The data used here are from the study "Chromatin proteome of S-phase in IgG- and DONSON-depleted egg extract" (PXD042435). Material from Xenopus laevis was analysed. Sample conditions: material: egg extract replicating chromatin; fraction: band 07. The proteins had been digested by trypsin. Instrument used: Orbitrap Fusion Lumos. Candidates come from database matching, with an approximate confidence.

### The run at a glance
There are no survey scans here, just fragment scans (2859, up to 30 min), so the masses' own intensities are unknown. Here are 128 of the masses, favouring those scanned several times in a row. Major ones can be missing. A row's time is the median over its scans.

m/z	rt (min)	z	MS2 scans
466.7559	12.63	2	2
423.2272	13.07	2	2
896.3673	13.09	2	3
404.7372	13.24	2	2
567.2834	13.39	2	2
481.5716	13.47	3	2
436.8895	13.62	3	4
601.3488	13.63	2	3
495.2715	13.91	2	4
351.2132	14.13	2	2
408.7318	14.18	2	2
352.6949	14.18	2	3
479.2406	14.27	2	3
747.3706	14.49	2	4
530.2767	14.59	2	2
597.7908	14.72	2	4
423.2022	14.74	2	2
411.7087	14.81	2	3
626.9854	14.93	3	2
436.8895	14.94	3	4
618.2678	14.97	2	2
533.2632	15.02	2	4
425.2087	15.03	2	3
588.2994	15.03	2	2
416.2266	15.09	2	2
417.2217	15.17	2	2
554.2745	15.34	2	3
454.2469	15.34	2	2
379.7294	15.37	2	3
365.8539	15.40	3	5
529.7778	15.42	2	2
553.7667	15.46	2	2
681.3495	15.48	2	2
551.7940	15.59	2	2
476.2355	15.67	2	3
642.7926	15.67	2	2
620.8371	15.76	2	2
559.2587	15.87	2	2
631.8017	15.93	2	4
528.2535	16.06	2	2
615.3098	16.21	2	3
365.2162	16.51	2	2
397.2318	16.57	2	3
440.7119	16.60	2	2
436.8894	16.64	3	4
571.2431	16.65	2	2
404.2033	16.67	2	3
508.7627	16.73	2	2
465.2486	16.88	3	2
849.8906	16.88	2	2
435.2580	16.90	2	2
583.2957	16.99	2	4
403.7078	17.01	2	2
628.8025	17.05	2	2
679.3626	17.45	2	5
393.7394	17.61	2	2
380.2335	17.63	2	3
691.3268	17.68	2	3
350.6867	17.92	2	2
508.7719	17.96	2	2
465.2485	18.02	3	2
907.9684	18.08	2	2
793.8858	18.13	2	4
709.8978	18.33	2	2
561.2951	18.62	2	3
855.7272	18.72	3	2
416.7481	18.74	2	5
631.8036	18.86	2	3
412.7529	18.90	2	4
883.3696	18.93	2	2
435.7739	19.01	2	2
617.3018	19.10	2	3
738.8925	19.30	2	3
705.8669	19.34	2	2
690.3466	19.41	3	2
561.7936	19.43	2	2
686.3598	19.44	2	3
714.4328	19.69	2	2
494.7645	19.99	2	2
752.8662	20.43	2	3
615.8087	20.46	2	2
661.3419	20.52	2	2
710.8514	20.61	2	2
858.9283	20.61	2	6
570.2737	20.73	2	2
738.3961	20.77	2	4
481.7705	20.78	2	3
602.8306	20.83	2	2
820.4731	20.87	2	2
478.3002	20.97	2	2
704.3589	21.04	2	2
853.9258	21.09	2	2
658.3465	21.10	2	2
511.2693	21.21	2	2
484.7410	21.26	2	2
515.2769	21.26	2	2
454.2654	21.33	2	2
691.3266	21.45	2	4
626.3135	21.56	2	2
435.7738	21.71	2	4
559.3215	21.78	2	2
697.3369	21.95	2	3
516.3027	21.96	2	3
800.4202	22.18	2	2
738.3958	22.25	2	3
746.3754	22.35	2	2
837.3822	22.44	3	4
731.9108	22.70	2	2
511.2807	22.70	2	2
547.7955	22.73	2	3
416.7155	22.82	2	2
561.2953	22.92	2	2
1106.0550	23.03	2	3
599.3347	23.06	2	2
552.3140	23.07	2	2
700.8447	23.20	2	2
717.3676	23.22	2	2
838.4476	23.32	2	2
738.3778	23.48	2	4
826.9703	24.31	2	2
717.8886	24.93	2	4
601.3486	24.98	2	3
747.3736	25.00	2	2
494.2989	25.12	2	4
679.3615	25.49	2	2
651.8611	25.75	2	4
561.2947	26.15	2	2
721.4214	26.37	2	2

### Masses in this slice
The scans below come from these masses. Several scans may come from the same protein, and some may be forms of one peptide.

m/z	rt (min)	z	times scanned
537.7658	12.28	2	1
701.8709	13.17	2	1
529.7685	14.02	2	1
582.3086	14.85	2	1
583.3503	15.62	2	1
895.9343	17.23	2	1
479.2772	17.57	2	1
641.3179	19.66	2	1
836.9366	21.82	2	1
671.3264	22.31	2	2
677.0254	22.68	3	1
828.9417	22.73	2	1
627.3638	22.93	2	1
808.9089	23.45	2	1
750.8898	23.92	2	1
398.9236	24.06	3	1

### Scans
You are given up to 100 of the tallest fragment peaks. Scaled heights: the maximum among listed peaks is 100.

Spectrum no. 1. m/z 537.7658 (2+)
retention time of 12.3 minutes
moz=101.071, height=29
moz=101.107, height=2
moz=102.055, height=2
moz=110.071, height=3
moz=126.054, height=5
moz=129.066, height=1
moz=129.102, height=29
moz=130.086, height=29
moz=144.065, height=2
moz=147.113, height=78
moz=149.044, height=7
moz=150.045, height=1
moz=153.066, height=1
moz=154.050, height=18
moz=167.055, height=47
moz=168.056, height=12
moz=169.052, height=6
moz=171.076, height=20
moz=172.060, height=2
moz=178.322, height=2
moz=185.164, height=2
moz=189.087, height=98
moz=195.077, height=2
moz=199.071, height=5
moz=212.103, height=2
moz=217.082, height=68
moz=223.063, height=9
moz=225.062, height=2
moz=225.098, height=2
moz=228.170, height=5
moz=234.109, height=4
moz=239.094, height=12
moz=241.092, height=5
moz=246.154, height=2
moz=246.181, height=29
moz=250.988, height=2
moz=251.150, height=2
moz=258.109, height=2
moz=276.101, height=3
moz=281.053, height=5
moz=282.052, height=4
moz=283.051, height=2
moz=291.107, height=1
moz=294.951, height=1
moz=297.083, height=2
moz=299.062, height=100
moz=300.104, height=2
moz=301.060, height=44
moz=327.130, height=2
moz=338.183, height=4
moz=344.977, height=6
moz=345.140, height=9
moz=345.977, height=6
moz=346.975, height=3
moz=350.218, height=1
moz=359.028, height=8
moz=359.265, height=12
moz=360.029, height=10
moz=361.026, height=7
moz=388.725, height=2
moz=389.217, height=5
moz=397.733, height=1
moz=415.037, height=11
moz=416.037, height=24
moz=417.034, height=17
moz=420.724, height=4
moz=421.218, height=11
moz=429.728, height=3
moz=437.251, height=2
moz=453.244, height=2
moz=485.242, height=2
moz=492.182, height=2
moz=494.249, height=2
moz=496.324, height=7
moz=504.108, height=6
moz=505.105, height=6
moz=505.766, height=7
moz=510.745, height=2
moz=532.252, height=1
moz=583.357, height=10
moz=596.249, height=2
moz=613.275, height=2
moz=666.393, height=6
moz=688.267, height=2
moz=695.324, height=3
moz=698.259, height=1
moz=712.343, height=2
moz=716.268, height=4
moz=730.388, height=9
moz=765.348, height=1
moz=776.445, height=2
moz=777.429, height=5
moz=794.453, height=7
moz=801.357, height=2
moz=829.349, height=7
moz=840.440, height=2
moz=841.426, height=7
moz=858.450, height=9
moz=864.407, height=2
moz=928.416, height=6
Assignment: SEQM[Oxidation]SHLVK
Confidence: almost certain, 99%
Not ruled out: none
Peak assignments: 147.113: y1 +K, 246.181: y2 +V, 359.265: y3 +L, 496.324: y4 +H, 583.357: y5 +S, 730.388: y6 +M[Oxidation], 858.450: y7 +Q, 429.728: y7^2, 494.249: y8^2 +E, 217.082: b2 +SE, 345.140: b3 +Q, 716.268: b6 +M[Oxidation]SH, 829.349: b7 +L, 928.416: b8 +V, 129.102: y1-H2O, 130.086: y1-NH3, 228.170: y2-H2O, 666.393: y6-CH4SO, 794.453: y7-CH4SO, 840.440: y7-H2O, 841.426: y7-NH3, 420.724: y7-H2O^2, 421.218: y7-NH3^2, 485.242: y8-H2O^2, 199.071: b2-H2O, 327.130: b3-H2O, 698.259: b6-H2O, 765.348: b7-CH4SO, 189.087: a2, 688.267: a6, 801.357: a7, 505.766: prec-CH4SO^2, 225.098: int SH, 251.150: int HL, 258.109: int EQ, 276.101: int QM[Oxidation], 338.183: int SHL, 350.218: int HLV, 437.251: int SHLV, 101.071: immonium Q, 101.107: immonium K, 102.055: immonium E, 110.071: immonium H

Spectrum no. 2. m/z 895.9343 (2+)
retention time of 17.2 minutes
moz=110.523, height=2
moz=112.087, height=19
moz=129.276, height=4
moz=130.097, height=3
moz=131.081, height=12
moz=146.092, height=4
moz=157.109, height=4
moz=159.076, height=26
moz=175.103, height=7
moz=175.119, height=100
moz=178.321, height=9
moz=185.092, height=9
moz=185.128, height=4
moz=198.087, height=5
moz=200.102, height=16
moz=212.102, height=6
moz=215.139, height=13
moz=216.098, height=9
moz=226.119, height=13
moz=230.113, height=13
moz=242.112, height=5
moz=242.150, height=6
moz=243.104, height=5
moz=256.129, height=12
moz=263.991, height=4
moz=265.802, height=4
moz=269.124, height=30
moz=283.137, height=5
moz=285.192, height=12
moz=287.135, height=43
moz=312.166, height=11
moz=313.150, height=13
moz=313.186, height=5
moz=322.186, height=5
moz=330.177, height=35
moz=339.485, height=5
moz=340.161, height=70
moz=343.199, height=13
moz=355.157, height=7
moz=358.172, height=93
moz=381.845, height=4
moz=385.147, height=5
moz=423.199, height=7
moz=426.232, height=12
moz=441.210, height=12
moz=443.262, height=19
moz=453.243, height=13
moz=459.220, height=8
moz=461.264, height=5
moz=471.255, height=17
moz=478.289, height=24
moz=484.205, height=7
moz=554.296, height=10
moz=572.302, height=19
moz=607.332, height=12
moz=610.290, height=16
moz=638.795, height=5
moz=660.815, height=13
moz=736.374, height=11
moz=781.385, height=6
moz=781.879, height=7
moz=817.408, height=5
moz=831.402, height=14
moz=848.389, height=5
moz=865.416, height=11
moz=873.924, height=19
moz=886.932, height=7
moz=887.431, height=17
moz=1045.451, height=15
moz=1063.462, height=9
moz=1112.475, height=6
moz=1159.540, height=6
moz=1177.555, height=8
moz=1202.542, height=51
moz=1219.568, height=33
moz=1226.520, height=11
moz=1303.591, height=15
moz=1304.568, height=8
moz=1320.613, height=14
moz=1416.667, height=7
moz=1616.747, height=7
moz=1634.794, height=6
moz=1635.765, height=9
Assignment: SAAGAITPQEEEEFRR
Confidence: almost certain, 99%
Not ruled out: none
Peak assignments: 175.119: y1 +R, 478.289: y3 +FR, 607.332: y4 +E, 736.374: y5 +E, 865.416: y6 +E, 1219.568: y9 +PQE, 610.290: y9^2, 1320.613: y10 +T, 660.815: y10^2, 781.385: y13^2 +GAI, 159.076: b2 +SA, 230.113: b3 +A, 287.135: b4 +G, 358.172: b5 +A, 471.255: b6 +I, 572.302: b7 +T, 1616.747: b15, 157.109: y1-H2O, 461.264: y3-NH3, 848.389: y6-NH3, 1202.542: y9-NH3, 1303.591: y10-NH3, 1416.667: y11-NH3, 212.102: b3-H2O, 269.124: b4-H2O, 340.161: b5-H2O, 453.243: b6-H2O, 554.296: b7-H2O, 131.081: a2, 330.177: a5, 443.262: a6, 886.932: prec-H2O^2, 887.431: prec-NH3^2, 185.128: int AI, 200.102: int AAG, 215.139: int IT, 226.119: int PQ, 242.150: int GAI, 313.186: int AGAI, 343.199: int GAIT, 484.205: int PQEE, 112.087: immonium R-NH3

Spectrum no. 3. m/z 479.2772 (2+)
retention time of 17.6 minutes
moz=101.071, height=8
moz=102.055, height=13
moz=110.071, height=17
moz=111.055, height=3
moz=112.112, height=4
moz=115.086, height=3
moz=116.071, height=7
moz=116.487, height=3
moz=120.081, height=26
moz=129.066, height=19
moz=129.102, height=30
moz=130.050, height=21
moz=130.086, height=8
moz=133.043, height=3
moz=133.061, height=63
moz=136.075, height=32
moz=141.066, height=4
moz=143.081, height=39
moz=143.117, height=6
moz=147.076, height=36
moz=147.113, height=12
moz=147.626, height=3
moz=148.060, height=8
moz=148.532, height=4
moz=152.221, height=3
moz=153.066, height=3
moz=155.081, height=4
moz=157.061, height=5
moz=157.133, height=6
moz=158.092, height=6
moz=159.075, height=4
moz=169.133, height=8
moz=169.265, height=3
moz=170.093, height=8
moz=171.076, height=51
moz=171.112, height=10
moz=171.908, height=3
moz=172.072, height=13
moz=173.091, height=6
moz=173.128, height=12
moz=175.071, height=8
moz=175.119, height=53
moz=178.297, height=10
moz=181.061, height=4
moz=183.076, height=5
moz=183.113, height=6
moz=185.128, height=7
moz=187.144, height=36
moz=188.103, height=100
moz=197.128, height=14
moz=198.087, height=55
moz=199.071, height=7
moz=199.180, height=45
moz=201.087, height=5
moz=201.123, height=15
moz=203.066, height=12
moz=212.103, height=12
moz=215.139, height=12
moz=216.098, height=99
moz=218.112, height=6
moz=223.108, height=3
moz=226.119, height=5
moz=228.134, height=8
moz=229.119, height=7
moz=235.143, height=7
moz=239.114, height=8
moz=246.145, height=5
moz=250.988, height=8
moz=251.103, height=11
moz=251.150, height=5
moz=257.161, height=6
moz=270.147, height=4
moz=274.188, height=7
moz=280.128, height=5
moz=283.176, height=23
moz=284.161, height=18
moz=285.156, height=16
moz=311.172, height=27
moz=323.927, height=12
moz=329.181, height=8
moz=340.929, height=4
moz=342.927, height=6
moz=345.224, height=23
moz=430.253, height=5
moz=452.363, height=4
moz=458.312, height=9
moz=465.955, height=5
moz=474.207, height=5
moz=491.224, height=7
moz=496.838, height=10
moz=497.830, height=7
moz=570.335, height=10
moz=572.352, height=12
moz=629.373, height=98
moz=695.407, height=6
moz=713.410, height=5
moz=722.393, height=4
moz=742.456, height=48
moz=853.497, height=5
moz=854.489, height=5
Assignment: NTIGNIAVR
Confidence: almost certain, 99%
Not ruled out: none
Peak assignments: 175.119: y1 +R, 274.188: y2 +V, 345.224: y3 +A, 458.312: y4 +I, 572.352: y5 +N, 629.373: y6 +G, 742.456: y7 +I, 216.098: b2 +NT, 329.181: b3 +I, 158.092: y1-NH3, 257.161: y2-NH3, 198.087: b2-H2O, 199.071: b2-NH3, 311.172: b3-H2O, 188.103: a2, 285.156: int IGN

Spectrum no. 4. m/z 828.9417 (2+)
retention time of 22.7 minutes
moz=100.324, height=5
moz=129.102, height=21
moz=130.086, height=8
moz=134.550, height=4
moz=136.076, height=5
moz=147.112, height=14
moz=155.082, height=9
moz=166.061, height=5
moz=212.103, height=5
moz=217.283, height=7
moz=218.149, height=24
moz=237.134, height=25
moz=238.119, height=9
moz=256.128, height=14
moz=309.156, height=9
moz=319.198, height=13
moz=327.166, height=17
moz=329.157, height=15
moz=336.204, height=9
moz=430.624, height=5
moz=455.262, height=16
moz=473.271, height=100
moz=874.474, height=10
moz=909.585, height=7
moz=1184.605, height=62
Assignment: RGDVNLLMLGDPGTAK
Confidence: highly likely, 90%
Not ruled out: none
Peak assignments: 147.112: y1 +K, 218.149: y2 +A, 319.198: y3 +T, 473.271: y5 +PG, 329.157: b3 +RGD, 1184.605: b11, 129.102: y1-H2O, 130.086: y1-NH3, 455.262: y5-H2O, 155.082: int PG, 238.119: int PGT-H2O, 256.128: int PGT, 327.166: int PGTA

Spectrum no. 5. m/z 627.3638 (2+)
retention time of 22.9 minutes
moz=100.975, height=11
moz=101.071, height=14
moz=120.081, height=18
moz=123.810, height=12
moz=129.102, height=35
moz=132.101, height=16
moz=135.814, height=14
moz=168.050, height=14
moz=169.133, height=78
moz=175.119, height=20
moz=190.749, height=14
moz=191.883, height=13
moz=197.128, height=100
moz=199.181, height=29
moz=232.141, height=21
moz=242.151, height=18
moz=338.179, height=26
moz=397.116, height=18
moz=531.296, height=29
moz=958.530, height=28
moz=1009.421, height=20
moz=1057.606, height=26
Assignment: VPVSNLILGEGR
Confidence: highly likely, 90%
Not ruled out: none
Peak assignments: 175.119: y1 +R, 232.141: y2 +G, 531.296: y5 +LGE, 958.530: y9, 1057.606: y10 +V, 197.128: b2 +VP, 169.133: a2

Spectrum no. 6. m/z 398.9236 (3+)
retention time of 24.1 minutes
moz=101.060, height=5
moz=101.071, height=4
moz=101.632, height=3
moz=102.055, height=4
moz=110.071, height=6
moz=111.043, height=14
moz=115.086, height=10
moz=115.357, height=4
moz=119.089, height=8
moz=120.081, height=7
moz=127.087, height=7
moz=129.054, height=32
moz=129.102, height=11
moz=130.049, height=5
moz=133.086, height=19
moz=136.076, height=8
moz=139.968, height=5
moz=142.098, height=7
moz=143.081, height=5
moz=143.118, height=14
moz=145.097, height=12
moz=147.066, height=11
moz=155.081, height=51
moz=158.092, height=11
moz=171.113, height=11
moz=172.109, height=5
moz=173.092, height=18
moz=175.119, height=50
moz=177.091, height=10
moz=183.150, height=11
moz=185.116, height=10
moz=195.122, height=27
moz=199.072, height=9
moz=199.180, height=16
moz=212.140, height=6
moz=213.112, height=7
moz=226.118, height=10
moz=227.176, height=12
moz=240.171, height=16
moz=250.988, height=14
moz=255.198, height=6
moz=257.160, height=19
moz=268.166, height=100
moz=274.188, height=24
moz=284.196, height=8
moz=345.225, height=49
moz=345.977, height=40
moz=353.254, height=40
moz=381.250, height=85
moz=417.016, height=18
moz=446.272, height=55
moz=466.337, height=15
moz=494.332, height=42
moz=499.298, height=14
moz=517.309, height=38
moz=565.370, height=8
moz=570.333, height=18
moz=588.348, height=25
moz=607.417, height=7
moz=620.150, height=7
Assignment: IPGIIIAATAVR
Confidence: almost certain, 99%
Not ruled out: none
Peak assignments: 175.119: y1 +R, 274.188: y2 +V, 345.225: y3 +A, 446.272: y4 +T, 517.309: y5 +A, 588.348: y6 +A, 268.166: b3 +IPG, 381.250: b4 +I, 494.332: b5 +I, 607.417: b6 +I, 158.092: y1-NH3, 257.160: y2-NH3, 499.298: y5-H2O, 570.333: y6-H2O, 183.150: a2, 240.171: a3, 353.254: a4, 466.337: a5, 115.086: int AA-CO, 127.087: int PG-CO, 143.081: int AA, 143.118: int GI-CO, 145.097: int AT-CO, 155.081: int PG, 171.113: int GI, 173.092: int AT, 199.180: int II-CO, 227.176: int II, 284.196: int GII, 565.370: int PGIIIA

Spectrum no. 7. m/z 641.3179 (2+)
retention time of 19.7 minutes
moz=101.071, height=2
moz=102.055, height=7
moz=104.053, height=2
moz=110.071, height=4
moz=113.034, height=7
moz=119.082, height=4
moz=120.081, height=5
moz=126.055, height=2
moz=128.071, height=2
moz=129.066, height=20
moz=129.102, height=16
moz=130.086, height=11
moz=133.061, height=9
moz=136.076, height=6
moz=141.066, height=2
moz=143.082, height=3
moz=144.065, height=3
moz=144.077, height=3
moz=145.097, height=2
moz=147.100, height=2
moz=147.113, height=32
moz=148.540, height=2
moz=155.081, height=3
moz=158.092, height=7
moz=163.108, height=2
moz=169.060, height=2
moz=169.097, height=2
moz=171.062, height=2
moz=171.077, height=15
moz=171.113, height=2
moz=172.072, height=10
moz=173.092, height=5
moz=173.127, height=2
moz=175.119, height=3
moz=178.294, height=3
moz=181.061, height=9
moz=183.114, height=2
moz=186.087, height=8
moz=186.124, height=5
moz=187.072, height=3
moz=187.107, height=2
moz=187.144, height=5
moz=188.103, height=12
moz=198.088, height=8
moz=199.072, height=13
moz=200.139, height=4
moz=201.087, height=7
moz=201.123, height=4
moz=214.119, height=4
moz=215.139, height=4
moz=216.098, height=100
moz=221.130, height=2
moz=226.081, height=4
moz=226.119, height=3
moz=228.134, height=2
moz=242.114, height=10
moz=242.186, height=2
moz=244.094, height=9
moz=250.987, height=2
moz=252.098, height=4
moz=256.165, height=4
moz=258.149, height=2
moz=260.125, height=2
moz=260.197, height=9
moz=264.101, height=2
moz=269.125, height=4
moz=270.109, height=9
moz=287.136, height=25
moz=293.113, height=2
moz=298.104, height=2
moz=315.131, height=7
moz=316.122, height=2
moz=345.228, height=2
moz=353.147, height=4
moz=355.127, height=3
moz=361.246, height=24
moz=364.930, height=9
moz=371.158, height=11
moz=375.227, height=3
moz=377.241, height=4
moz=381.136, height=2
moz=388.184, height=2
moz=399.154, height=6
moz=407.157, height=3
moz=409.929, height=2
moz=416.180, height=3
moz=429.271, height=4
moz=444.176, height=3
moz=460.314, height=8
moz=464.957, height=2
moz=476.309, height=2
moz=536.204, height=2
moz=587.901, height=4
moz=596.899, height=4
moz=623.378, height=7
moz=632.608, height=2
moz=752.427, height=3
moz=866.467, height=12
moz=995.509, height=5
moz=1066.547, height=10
Assignment: NTAEMIQYGVR
Confidence: less likely, 30%
Not ruled out: something unlisted - more likely than not, 70%
Peak assignments: 175.119: y1 +R, 866.467: y7, 995.509: y8 +E, 1066.547: y9 +A, 216.098: b2 +NT, 287.136: b3 +A, 416.180: b4 +E, 158.092: y1-NH3, 198.088: b2-H2O, 199.072: b2-NH3, 269.125: b3-H2O, 270.109: b3-NH3, 399.154: b4-NH3, 188.103: a2, 388.184: a4, 101.071: immonium Q, 102.055: immonium E, 104.053: immonium M, 136.076: immonium Y

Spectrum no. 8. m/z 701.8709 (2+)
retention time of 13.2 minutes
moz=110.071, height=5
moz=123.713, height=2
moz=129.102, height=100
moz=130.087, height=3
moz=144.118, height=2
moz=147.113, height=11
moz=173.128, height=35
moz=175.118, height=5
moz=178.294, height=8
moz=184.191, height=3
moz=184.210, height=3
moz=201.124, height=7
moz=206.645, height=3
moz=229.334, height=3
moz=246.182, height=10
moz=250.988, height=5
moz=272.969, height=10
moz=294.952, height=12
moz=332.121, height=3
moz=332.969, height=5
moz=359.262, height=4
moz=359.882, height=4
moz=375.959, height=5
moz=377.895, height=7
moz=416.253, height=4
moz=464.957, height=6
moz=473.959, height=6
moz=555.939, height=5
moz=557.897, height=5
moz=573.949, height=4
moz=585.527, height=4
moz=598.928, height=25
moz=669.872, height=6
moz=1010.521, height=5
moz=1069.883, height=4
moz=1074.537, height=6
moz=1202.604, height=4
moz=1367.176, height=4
Against scan 1, this peptide measures about 328.21 Da heavier. Recurring here: that scan's y1, y2 and y3.
Assignment: SLKSEQM[Oxidation]SHLVK
Confidence: almost certain, 99%
Not ruled out: none
Peak assignments: 147.113: y1 +K, 246.182: y2 +V, 359.262: y3 +L, 1074.537: y9, 1202.604: y10 +K, 201.124: b2 +SL, 416.253: b4 +KS, 129.102: y1-H2O, 130.087: y1-NH3, 173.128: a2, 669.872: prec-CH4SO^2, 110.071: immonium H

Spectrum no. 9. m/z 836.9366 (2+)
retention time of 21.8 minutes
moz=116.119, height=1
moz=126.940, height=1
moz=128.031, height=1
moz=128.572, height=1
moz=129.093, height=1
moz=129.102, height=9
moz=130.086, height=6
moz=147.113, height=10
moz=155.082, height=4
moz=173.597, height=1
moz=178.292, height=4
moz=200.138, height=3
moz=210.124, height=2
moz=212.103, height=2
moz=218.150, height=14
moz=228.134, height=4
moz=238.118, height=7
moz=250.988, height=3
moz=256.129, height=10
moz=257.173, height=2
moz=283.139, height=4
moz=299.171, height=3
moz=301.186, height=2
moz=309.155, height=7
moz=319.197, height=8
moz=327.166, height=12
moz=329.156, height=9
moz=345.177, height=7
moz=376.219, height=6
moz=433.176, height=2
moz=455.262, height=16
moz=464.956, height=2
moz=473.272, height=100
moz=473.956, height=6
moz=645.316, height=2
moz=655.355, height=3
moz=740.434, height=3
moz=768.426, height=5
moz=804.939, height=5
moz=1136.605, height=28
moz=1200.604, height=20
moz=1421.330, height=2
Relative to scan 4, this peptide measures about 15.99 Da heavier. Recurring here: scan 4's b3, y1, y2, y3 and y5. Shifted by that mass: scan 4's b11 to 1200.604.
Assignment: RGDVNLLM[Oxidation]LGDPGTAK
Confidence: almost certain, 99%
Not ruled out: none
Peak assignments: 147.113: y1 +K, 218.150: y2 +A, 319.197: y3 +T, 376.219: y4 +G, 473.272: y5 +P, 645.316: y7 +GD, 329.156: b3 +RGD, 655.355: b6 +VNL, 1200.604: b11, 129.102: y1-H2O, 130.086: y1-NH3, 200.138: y2-H2O, 301.186: y3-H2O, 455.262: y5-H2O, 1136.605: b11-CH4SO, 804.939: prec-CH4SO^2, 155.082: int PG, 228.134: int NL, 238.118: int PGT-H2O, 256.129: int PGT, 327.166: int PGTA, 433.176: int M[Oxidation]LGD

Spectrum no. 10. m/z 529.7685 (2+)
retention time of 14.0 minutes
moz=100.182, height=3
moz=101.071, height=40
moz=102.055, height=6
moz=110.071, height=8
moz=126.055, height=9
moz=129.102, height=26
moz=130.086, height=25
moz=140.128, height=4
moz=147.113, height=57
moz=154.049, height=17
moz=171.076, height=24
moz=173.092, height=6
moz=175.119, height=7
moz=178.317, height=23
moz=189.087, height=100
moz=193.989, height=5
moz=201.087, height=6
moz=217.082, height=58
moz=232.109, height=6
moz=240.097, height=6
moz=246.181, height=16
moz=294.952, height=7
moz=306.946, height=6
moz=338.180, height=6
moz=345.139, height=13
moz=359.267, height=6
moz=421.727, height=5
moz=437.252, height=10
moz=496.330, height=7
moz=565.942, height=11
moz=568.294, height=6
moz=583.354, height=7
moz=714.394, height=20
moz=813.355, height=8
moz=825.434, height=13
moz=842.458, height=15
Compared with scan 1, this peptide measures about 15.99 Da lighter. The peaks in common include scan 1's b2, b3, y1, y2, y3, y4 and y5. Moved by the same mass, divided by the ion's charge: scan 1's b7 to 813.355, y6 to 714.394, y7 to 842.458, y7^2 to 421.727.
Assignment: SEQMSHLVK
Confidence: almost certain, 99%
Not ruled out: none
Peak assignments: 147.113: y1 +K, 246.181: y2 +V, 359.267: y3 +L, 496.330: y4 +H, 583.354: y5 +S, 714.394: y6 +M, 842.458: y7 +Q, 421.727: y7^2, 217.082: b2 +SE, 345.139: b3 +Q, 813.355: b7, 129.102: y1-H2O, 130.086: y1-NH3, 825.434: y7-NH3, 189.087: a2, 338.180: int SHL, 437.252: int SHLV, 101.071: immonium Q, 102.055: immonium E, 110.071: immonium H

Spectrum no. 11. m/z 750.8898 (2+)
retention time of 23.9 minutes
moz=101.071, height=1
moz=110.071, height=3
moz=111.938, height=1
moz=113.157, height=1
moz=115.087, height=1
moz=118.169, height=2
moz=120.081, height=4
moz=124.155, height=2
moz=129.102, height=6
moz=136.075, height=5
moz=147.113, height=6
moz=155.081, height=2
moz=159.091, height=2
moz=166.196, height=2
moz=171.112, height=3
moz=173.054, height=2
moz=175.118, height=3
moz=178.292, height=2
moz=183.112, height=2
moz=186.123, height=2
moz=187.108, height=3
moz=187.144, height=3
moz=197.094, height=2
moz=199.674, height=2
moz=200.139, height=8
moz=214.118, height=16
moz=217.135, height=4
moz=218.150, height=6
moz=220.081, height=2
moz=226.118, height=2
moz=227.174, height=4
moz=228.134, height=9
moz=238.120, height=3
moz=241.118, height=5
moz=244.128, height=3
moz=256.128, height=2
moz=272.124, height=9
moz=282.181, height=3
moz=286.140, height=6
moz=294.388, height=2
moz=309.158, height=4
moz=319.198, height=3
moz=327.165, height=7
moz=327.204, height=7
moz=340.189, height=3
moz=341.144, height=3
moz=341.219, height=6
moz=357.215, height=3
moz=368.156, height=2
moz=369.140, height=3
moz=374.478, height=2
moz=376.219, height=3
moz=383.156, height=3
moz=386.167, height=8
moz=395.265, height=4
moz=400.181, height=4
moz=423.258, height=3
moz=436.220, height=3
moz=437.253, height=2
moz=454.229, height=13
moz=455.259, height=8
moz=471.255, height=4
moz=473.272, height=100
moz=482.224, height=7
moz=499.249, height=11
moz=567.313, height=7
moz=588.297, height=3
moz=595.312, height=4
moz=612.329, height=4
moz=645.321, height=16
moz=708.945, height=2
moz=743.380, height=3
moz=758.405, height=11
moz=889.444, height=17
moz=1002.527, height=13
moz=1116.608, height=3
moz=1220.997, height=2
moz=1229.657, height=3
Relative to scan 4, this peptide measures about 156.10 Da lighter. Recurring here: scan 4's y1, y2, y3 and y5. Shifted by that mass: scan 4's b3 to 173.054 (b2 here).
Assignment: GDVNLLMLGDPGTAK
Confidence: almost certain, 99%
Not ruled out: none
Peak assignments: 147.113: y1 +K, 218.150: y2 +A, 319.198: y3 +T, 376.219: y4 +G, 473.272: y5 +P, 588.297: y6 +D, 645.321: y7 +G, 758.405: y8 +L, 889.444: y9 +M, 1002.527: y10 +L, 1229.657: y12 +NL, 173.054: b2 +GD, 272.124: b3 +V, 386.167: b4 +N, 499.249: b5 +L, 612.329: b6 +L, 743.380: b7 +M, 129.102: y1-H2O, 200.139: y2-H2O, 455.259: y5-H2O, 436.220: y9-H2O^2, 368.156: b4-H2O, 369.140: b4-NH3, 482.224: b5-NH3, 595.312: b6-NH3, 244.128: a3, 471.255: a5, 155.081: int PG, 171.112: int LG, 186.123: int VN-CO, 214.118: int VN, 227.174: int LL, 228.134: int NL, 238.120: int PGT-H2O, 256.128: int PGT, 286.140: int LGD, 327.165: int PGTA, 327.204: int VNL, 341.219: int NLL

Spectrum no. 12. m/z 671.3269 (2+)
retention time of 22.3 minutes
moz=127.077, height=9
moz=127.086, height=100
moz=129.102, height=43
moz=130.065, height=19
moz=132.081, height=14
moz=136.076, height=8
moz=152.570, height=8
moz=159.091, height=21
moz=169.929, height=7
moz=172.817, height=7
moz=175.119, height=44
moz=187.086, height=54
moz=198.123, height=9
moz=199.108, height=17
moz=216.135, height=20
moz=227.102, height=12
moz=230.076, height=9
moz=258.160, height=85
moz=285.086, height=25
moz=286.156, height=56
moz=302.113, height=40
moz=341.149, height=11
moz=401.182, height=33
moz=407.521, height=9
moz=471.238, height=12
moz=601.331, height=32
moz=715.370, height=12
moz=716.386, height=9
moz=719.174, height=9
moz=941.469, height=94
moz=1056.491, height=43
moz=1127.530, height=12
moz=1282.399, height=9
Assignment: VWDPENPLTDR
Confidence: almost certain, 99%
Not ruled out: none
Peak assignments: 175.119: y1 +R, 601.331: y5, 715.370: y6 +N, 941.469: y8 +PE, 471.238: y8^2, 1056.491: y9 +D, 286.156: b2 +VW, 401.182: b3 +D, 258.160: a2, 199.108: int PE-CO, 227.102: int PE, 302.113: int WD, 159.091: immonium W

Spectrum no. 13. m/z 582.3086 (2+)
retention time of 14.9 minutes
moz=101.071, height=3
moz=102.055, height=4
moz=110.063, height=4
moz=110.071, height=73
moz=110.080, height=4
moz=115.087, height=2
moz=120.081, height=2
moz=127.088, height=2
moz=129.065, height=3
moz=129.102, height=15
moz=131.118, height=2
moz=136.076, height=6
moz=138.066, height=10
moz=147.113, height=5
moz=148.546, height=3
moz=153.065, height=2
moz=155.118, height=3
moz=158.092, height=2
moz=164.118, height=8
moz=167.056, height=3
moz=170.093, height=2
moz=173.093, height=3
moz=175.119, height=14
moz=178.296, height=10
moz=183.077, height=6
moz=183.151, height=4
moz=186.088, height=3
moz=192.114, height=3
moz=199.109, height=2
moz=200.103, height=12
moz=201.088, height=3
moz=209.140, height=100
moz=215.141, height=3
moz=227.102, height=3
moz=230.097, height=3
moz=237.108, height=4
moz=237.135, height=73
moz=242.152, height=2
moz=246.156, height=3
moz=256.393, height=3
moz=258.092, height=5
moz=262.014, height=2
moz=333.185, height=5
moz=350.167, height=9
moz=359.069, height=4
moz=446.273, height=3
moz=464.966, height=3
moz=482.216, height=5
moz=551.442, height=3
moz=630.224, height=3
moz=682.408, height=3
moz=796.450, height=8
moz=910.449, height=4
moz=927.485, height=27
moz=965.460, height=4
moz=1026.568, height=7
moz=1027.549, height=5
Assignment: HVMNVHLSAR
Confidence: almost certain, 99%
Not ruled out: none
Peak assignments: 175.119: y1 +R, 246.156: y2 +A, 333.185: y3 +S, 446.273: y4 +L, 682.408: y6 +VH, 796.450: y7 +N, 927.485: y8 +M, 1026.568: y9 +V, 237.135: b2 +HV, 482.216: b4 +MN, 158.092: y1-NH3, 910.449: y8-NH3, 350.167: b3-H2O, 209.140: a2, 110.071: immonium H

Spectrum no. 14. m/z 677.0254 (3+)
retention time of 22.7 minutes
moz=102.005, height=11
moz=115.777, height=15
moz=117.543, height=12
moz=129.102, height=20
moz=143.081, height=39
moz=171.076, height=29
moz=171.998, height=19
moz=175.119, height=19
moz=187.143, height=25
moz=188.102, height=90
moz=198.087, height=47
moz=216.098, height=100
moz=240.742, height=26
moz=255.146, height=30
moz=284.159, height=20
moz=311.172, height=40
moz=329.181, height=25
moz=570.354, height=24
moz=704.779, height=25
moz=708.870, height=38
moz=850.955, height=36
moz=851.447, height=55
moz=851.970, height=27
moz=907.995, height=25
Relative to scan 3, the neutral mass is about 1071.51 Da heavier. Shared peaks include that scan's b2, b3 and y1.
Assignment: NTIGNIAVRPGLEGYAMPR
Confidence: about even, 60%
Not ruled out: something unlisted - about even, 40%
Peak assignments: 175.119: y1 +R, 708.870: y13^2, 850.955: y16^2 +GNI, 216.098: b2 +NT, 329.181: b3 +I, 255.146: y2-NH3, 198.087: b2-H2O, 311.172: b3-H2O, 188.102: a2

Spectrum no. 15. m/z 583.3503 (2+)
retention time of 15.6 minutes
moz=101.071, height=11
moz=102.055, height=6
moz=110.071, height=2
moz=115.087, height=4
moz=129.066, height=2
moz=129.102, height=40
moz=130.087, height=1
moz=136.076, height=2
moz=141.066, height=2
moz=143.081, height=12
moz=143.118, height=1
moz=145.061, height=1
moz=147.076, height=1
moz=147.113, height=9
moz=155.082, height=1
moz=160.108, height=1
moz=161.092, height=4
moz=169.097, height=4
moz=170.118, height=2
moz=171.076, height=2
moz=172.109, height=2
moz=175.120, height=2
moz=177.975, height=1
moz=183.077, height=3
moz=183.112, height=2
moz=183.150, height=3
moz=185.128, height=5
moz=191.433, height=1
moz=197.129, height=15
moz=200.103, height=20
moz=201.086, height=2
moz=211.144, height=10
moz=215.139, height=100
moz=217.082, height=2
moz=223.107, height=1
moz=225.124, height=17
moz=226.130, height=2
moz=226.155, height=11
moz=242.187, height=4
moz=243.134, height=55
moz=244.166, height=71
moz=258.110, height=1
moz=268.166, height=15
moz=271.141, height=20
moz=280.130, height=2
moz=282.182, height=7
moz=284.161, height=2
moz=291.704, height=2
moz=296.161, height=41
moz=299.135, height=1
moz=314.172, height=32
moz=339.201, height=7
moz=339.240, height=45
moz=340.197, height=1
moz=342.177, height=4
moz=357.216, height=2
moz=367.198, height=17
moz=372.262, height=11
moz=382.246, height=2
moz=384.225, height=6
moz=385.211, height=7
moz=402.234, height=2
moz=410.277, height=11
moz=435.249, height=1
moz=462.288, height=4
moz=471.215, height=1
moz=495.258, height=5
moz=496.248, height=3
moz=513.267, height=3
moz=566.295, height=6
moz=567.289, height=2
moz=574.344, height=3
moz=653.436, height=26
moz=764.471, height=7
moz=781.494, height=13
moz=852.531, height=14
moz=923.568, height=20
Assignment: ELAAQAPLKPK
Confidence: almost certain, 99%
Not ruled out: none
Peak assignments: 147.113: y1 +K, 244.166: y2 +P, 372.262: y3 +K, 291.704: y5^2 +PL, 653.436: y6 +A, 781.494: y7 +Q, 852.531: y8 +A, 923.568: y9 +A, 462.288: y9^2, 243.134: b2 +EL, 314.172: b3 +A, 385.211: b4 +A, 513.267: b5 +Q, 129.102: y1-H2O, 130.087: y1-NH3, 226.155: y2-H2O, 764.471: y7-NH3, 225.124: b2-H2O, 296.161: b3-H2O, 367.198: b4-H2O, 495.258: b5-H2O, 566.295: b6-H2O, 102.055: a1, 215.139: a2, 357.216: a4, 574.344: prec-H2O^2, 115.087: int AA-CO, 143.081: int AA, 169.097: int AP, 172.109: int AQ-CO, 183.150: int PL-CO, 185.128: int LA, 200.103: int AQ, 211.144: int PL, 242.187: int LK, 271.141: int AAQ, 282.182: int APL, 339.240: int PLK, 342.177: int AAQA, 384.225: int LAAQ, 410.277: int APLK, 101.071: immonium Q, 226.130: b2-H2O iso1

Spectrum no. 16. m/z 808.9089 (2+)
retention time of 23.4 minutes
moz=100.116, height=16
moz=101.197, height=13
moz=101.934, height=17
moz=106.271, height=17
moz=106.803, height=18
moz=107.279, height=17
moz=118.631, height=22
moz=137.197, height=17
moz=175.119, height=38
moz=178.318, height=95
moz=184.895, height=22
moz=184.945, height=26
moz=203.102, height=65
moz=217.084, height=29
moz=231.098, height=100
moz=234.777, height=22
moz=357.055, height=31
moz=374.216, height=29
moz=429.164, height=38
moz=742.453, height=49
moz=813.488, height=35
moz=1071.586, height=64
Assignment: TESEVEEAAAIIAQR
Confidence: highly likely, 90%
Not ruled out: none
Peak assignments: 175.119: y1 +R, 374.216: y3 +AQ, 742.453: y7, 813.488: y8 +A, 1071.586: y10 +EE, 231.098: b2 +TE, 429.164: b4-H2O, 203.102: a2, 217.084: int ES

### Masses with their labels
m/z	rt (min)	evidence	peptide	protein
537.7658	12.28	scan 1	SEQM[Oxidation]SHLVK	mcm5-a (or a close relative)
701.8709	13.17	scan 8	SLKSEQM[Oxidation]SHLVK	mcm5-a
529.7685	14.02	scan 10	SEQMSHLVK	mcm5-a (or a close relative)
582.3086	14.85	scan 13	HVMNVHLSAR	mcm5-a (or a close relative)
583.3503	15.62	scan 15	ELAAQAPLKPK	Metastasis-associated protein MTA2 (A0A974D313)
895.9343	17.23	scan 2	SAAGAITPQEEEEFRR	mcm5-a
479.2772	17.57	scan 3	NTIGNIAVR	mcm5-a (or a close relative)
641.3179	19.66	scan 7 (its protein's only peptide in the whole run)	NTAEMIQYGVR (only a guess)	sema3c.L, if the peptide is right (rests on one peptide)
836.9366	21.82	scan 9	RGDVNLLM[Oxidation]LGDPGTAK	mcm5-a (or a close relative)
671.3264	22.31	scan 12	VWDPENPLTDR	Metastasis-associated protein MTA2 (A0A974D313)
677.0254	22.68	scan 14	NTIGNIAVRPGLEGYAMPR (uncertain)	mcm5-a (or a close relative), if the peptide is right
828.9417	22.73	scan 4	RGDVNLLMLGDPGTAK	mcm5-a (or a close relative)
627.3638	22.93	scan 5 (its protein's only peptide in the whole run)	VPVSNLILGEGR	acad11.L (rests on one peptide)
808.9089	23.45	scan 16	TESEVEEAAAIIAQR	dbn1.L
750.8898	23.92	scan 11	GDVNLLMLGDPGTAK	mcm5-a (or a close relative)
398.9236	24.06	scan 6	IPGIIIAATAVR	mcm5-a (or a close relative)

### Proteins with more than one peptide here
- Scans 1, 2, 3, 4, 6, 8, 9, 10, 11 and 13: 8 peptides of DNA replication licensing factor mcm5-A (mcm5-a, P55862). These scans cover residues 140-163, 178-186, 310-325, 373-388 and 536-545 of its 735 residues. 6 of the peptides could also come from a close relative. Scan 14 may belong here too.
- Scans 12 and 15: 2 peptides of Metastasis-associated protein MTA2 (XELAEV_18022251mg, A0A974D313). These scans cover residues 232-242 and 575-585 of its 724 residues.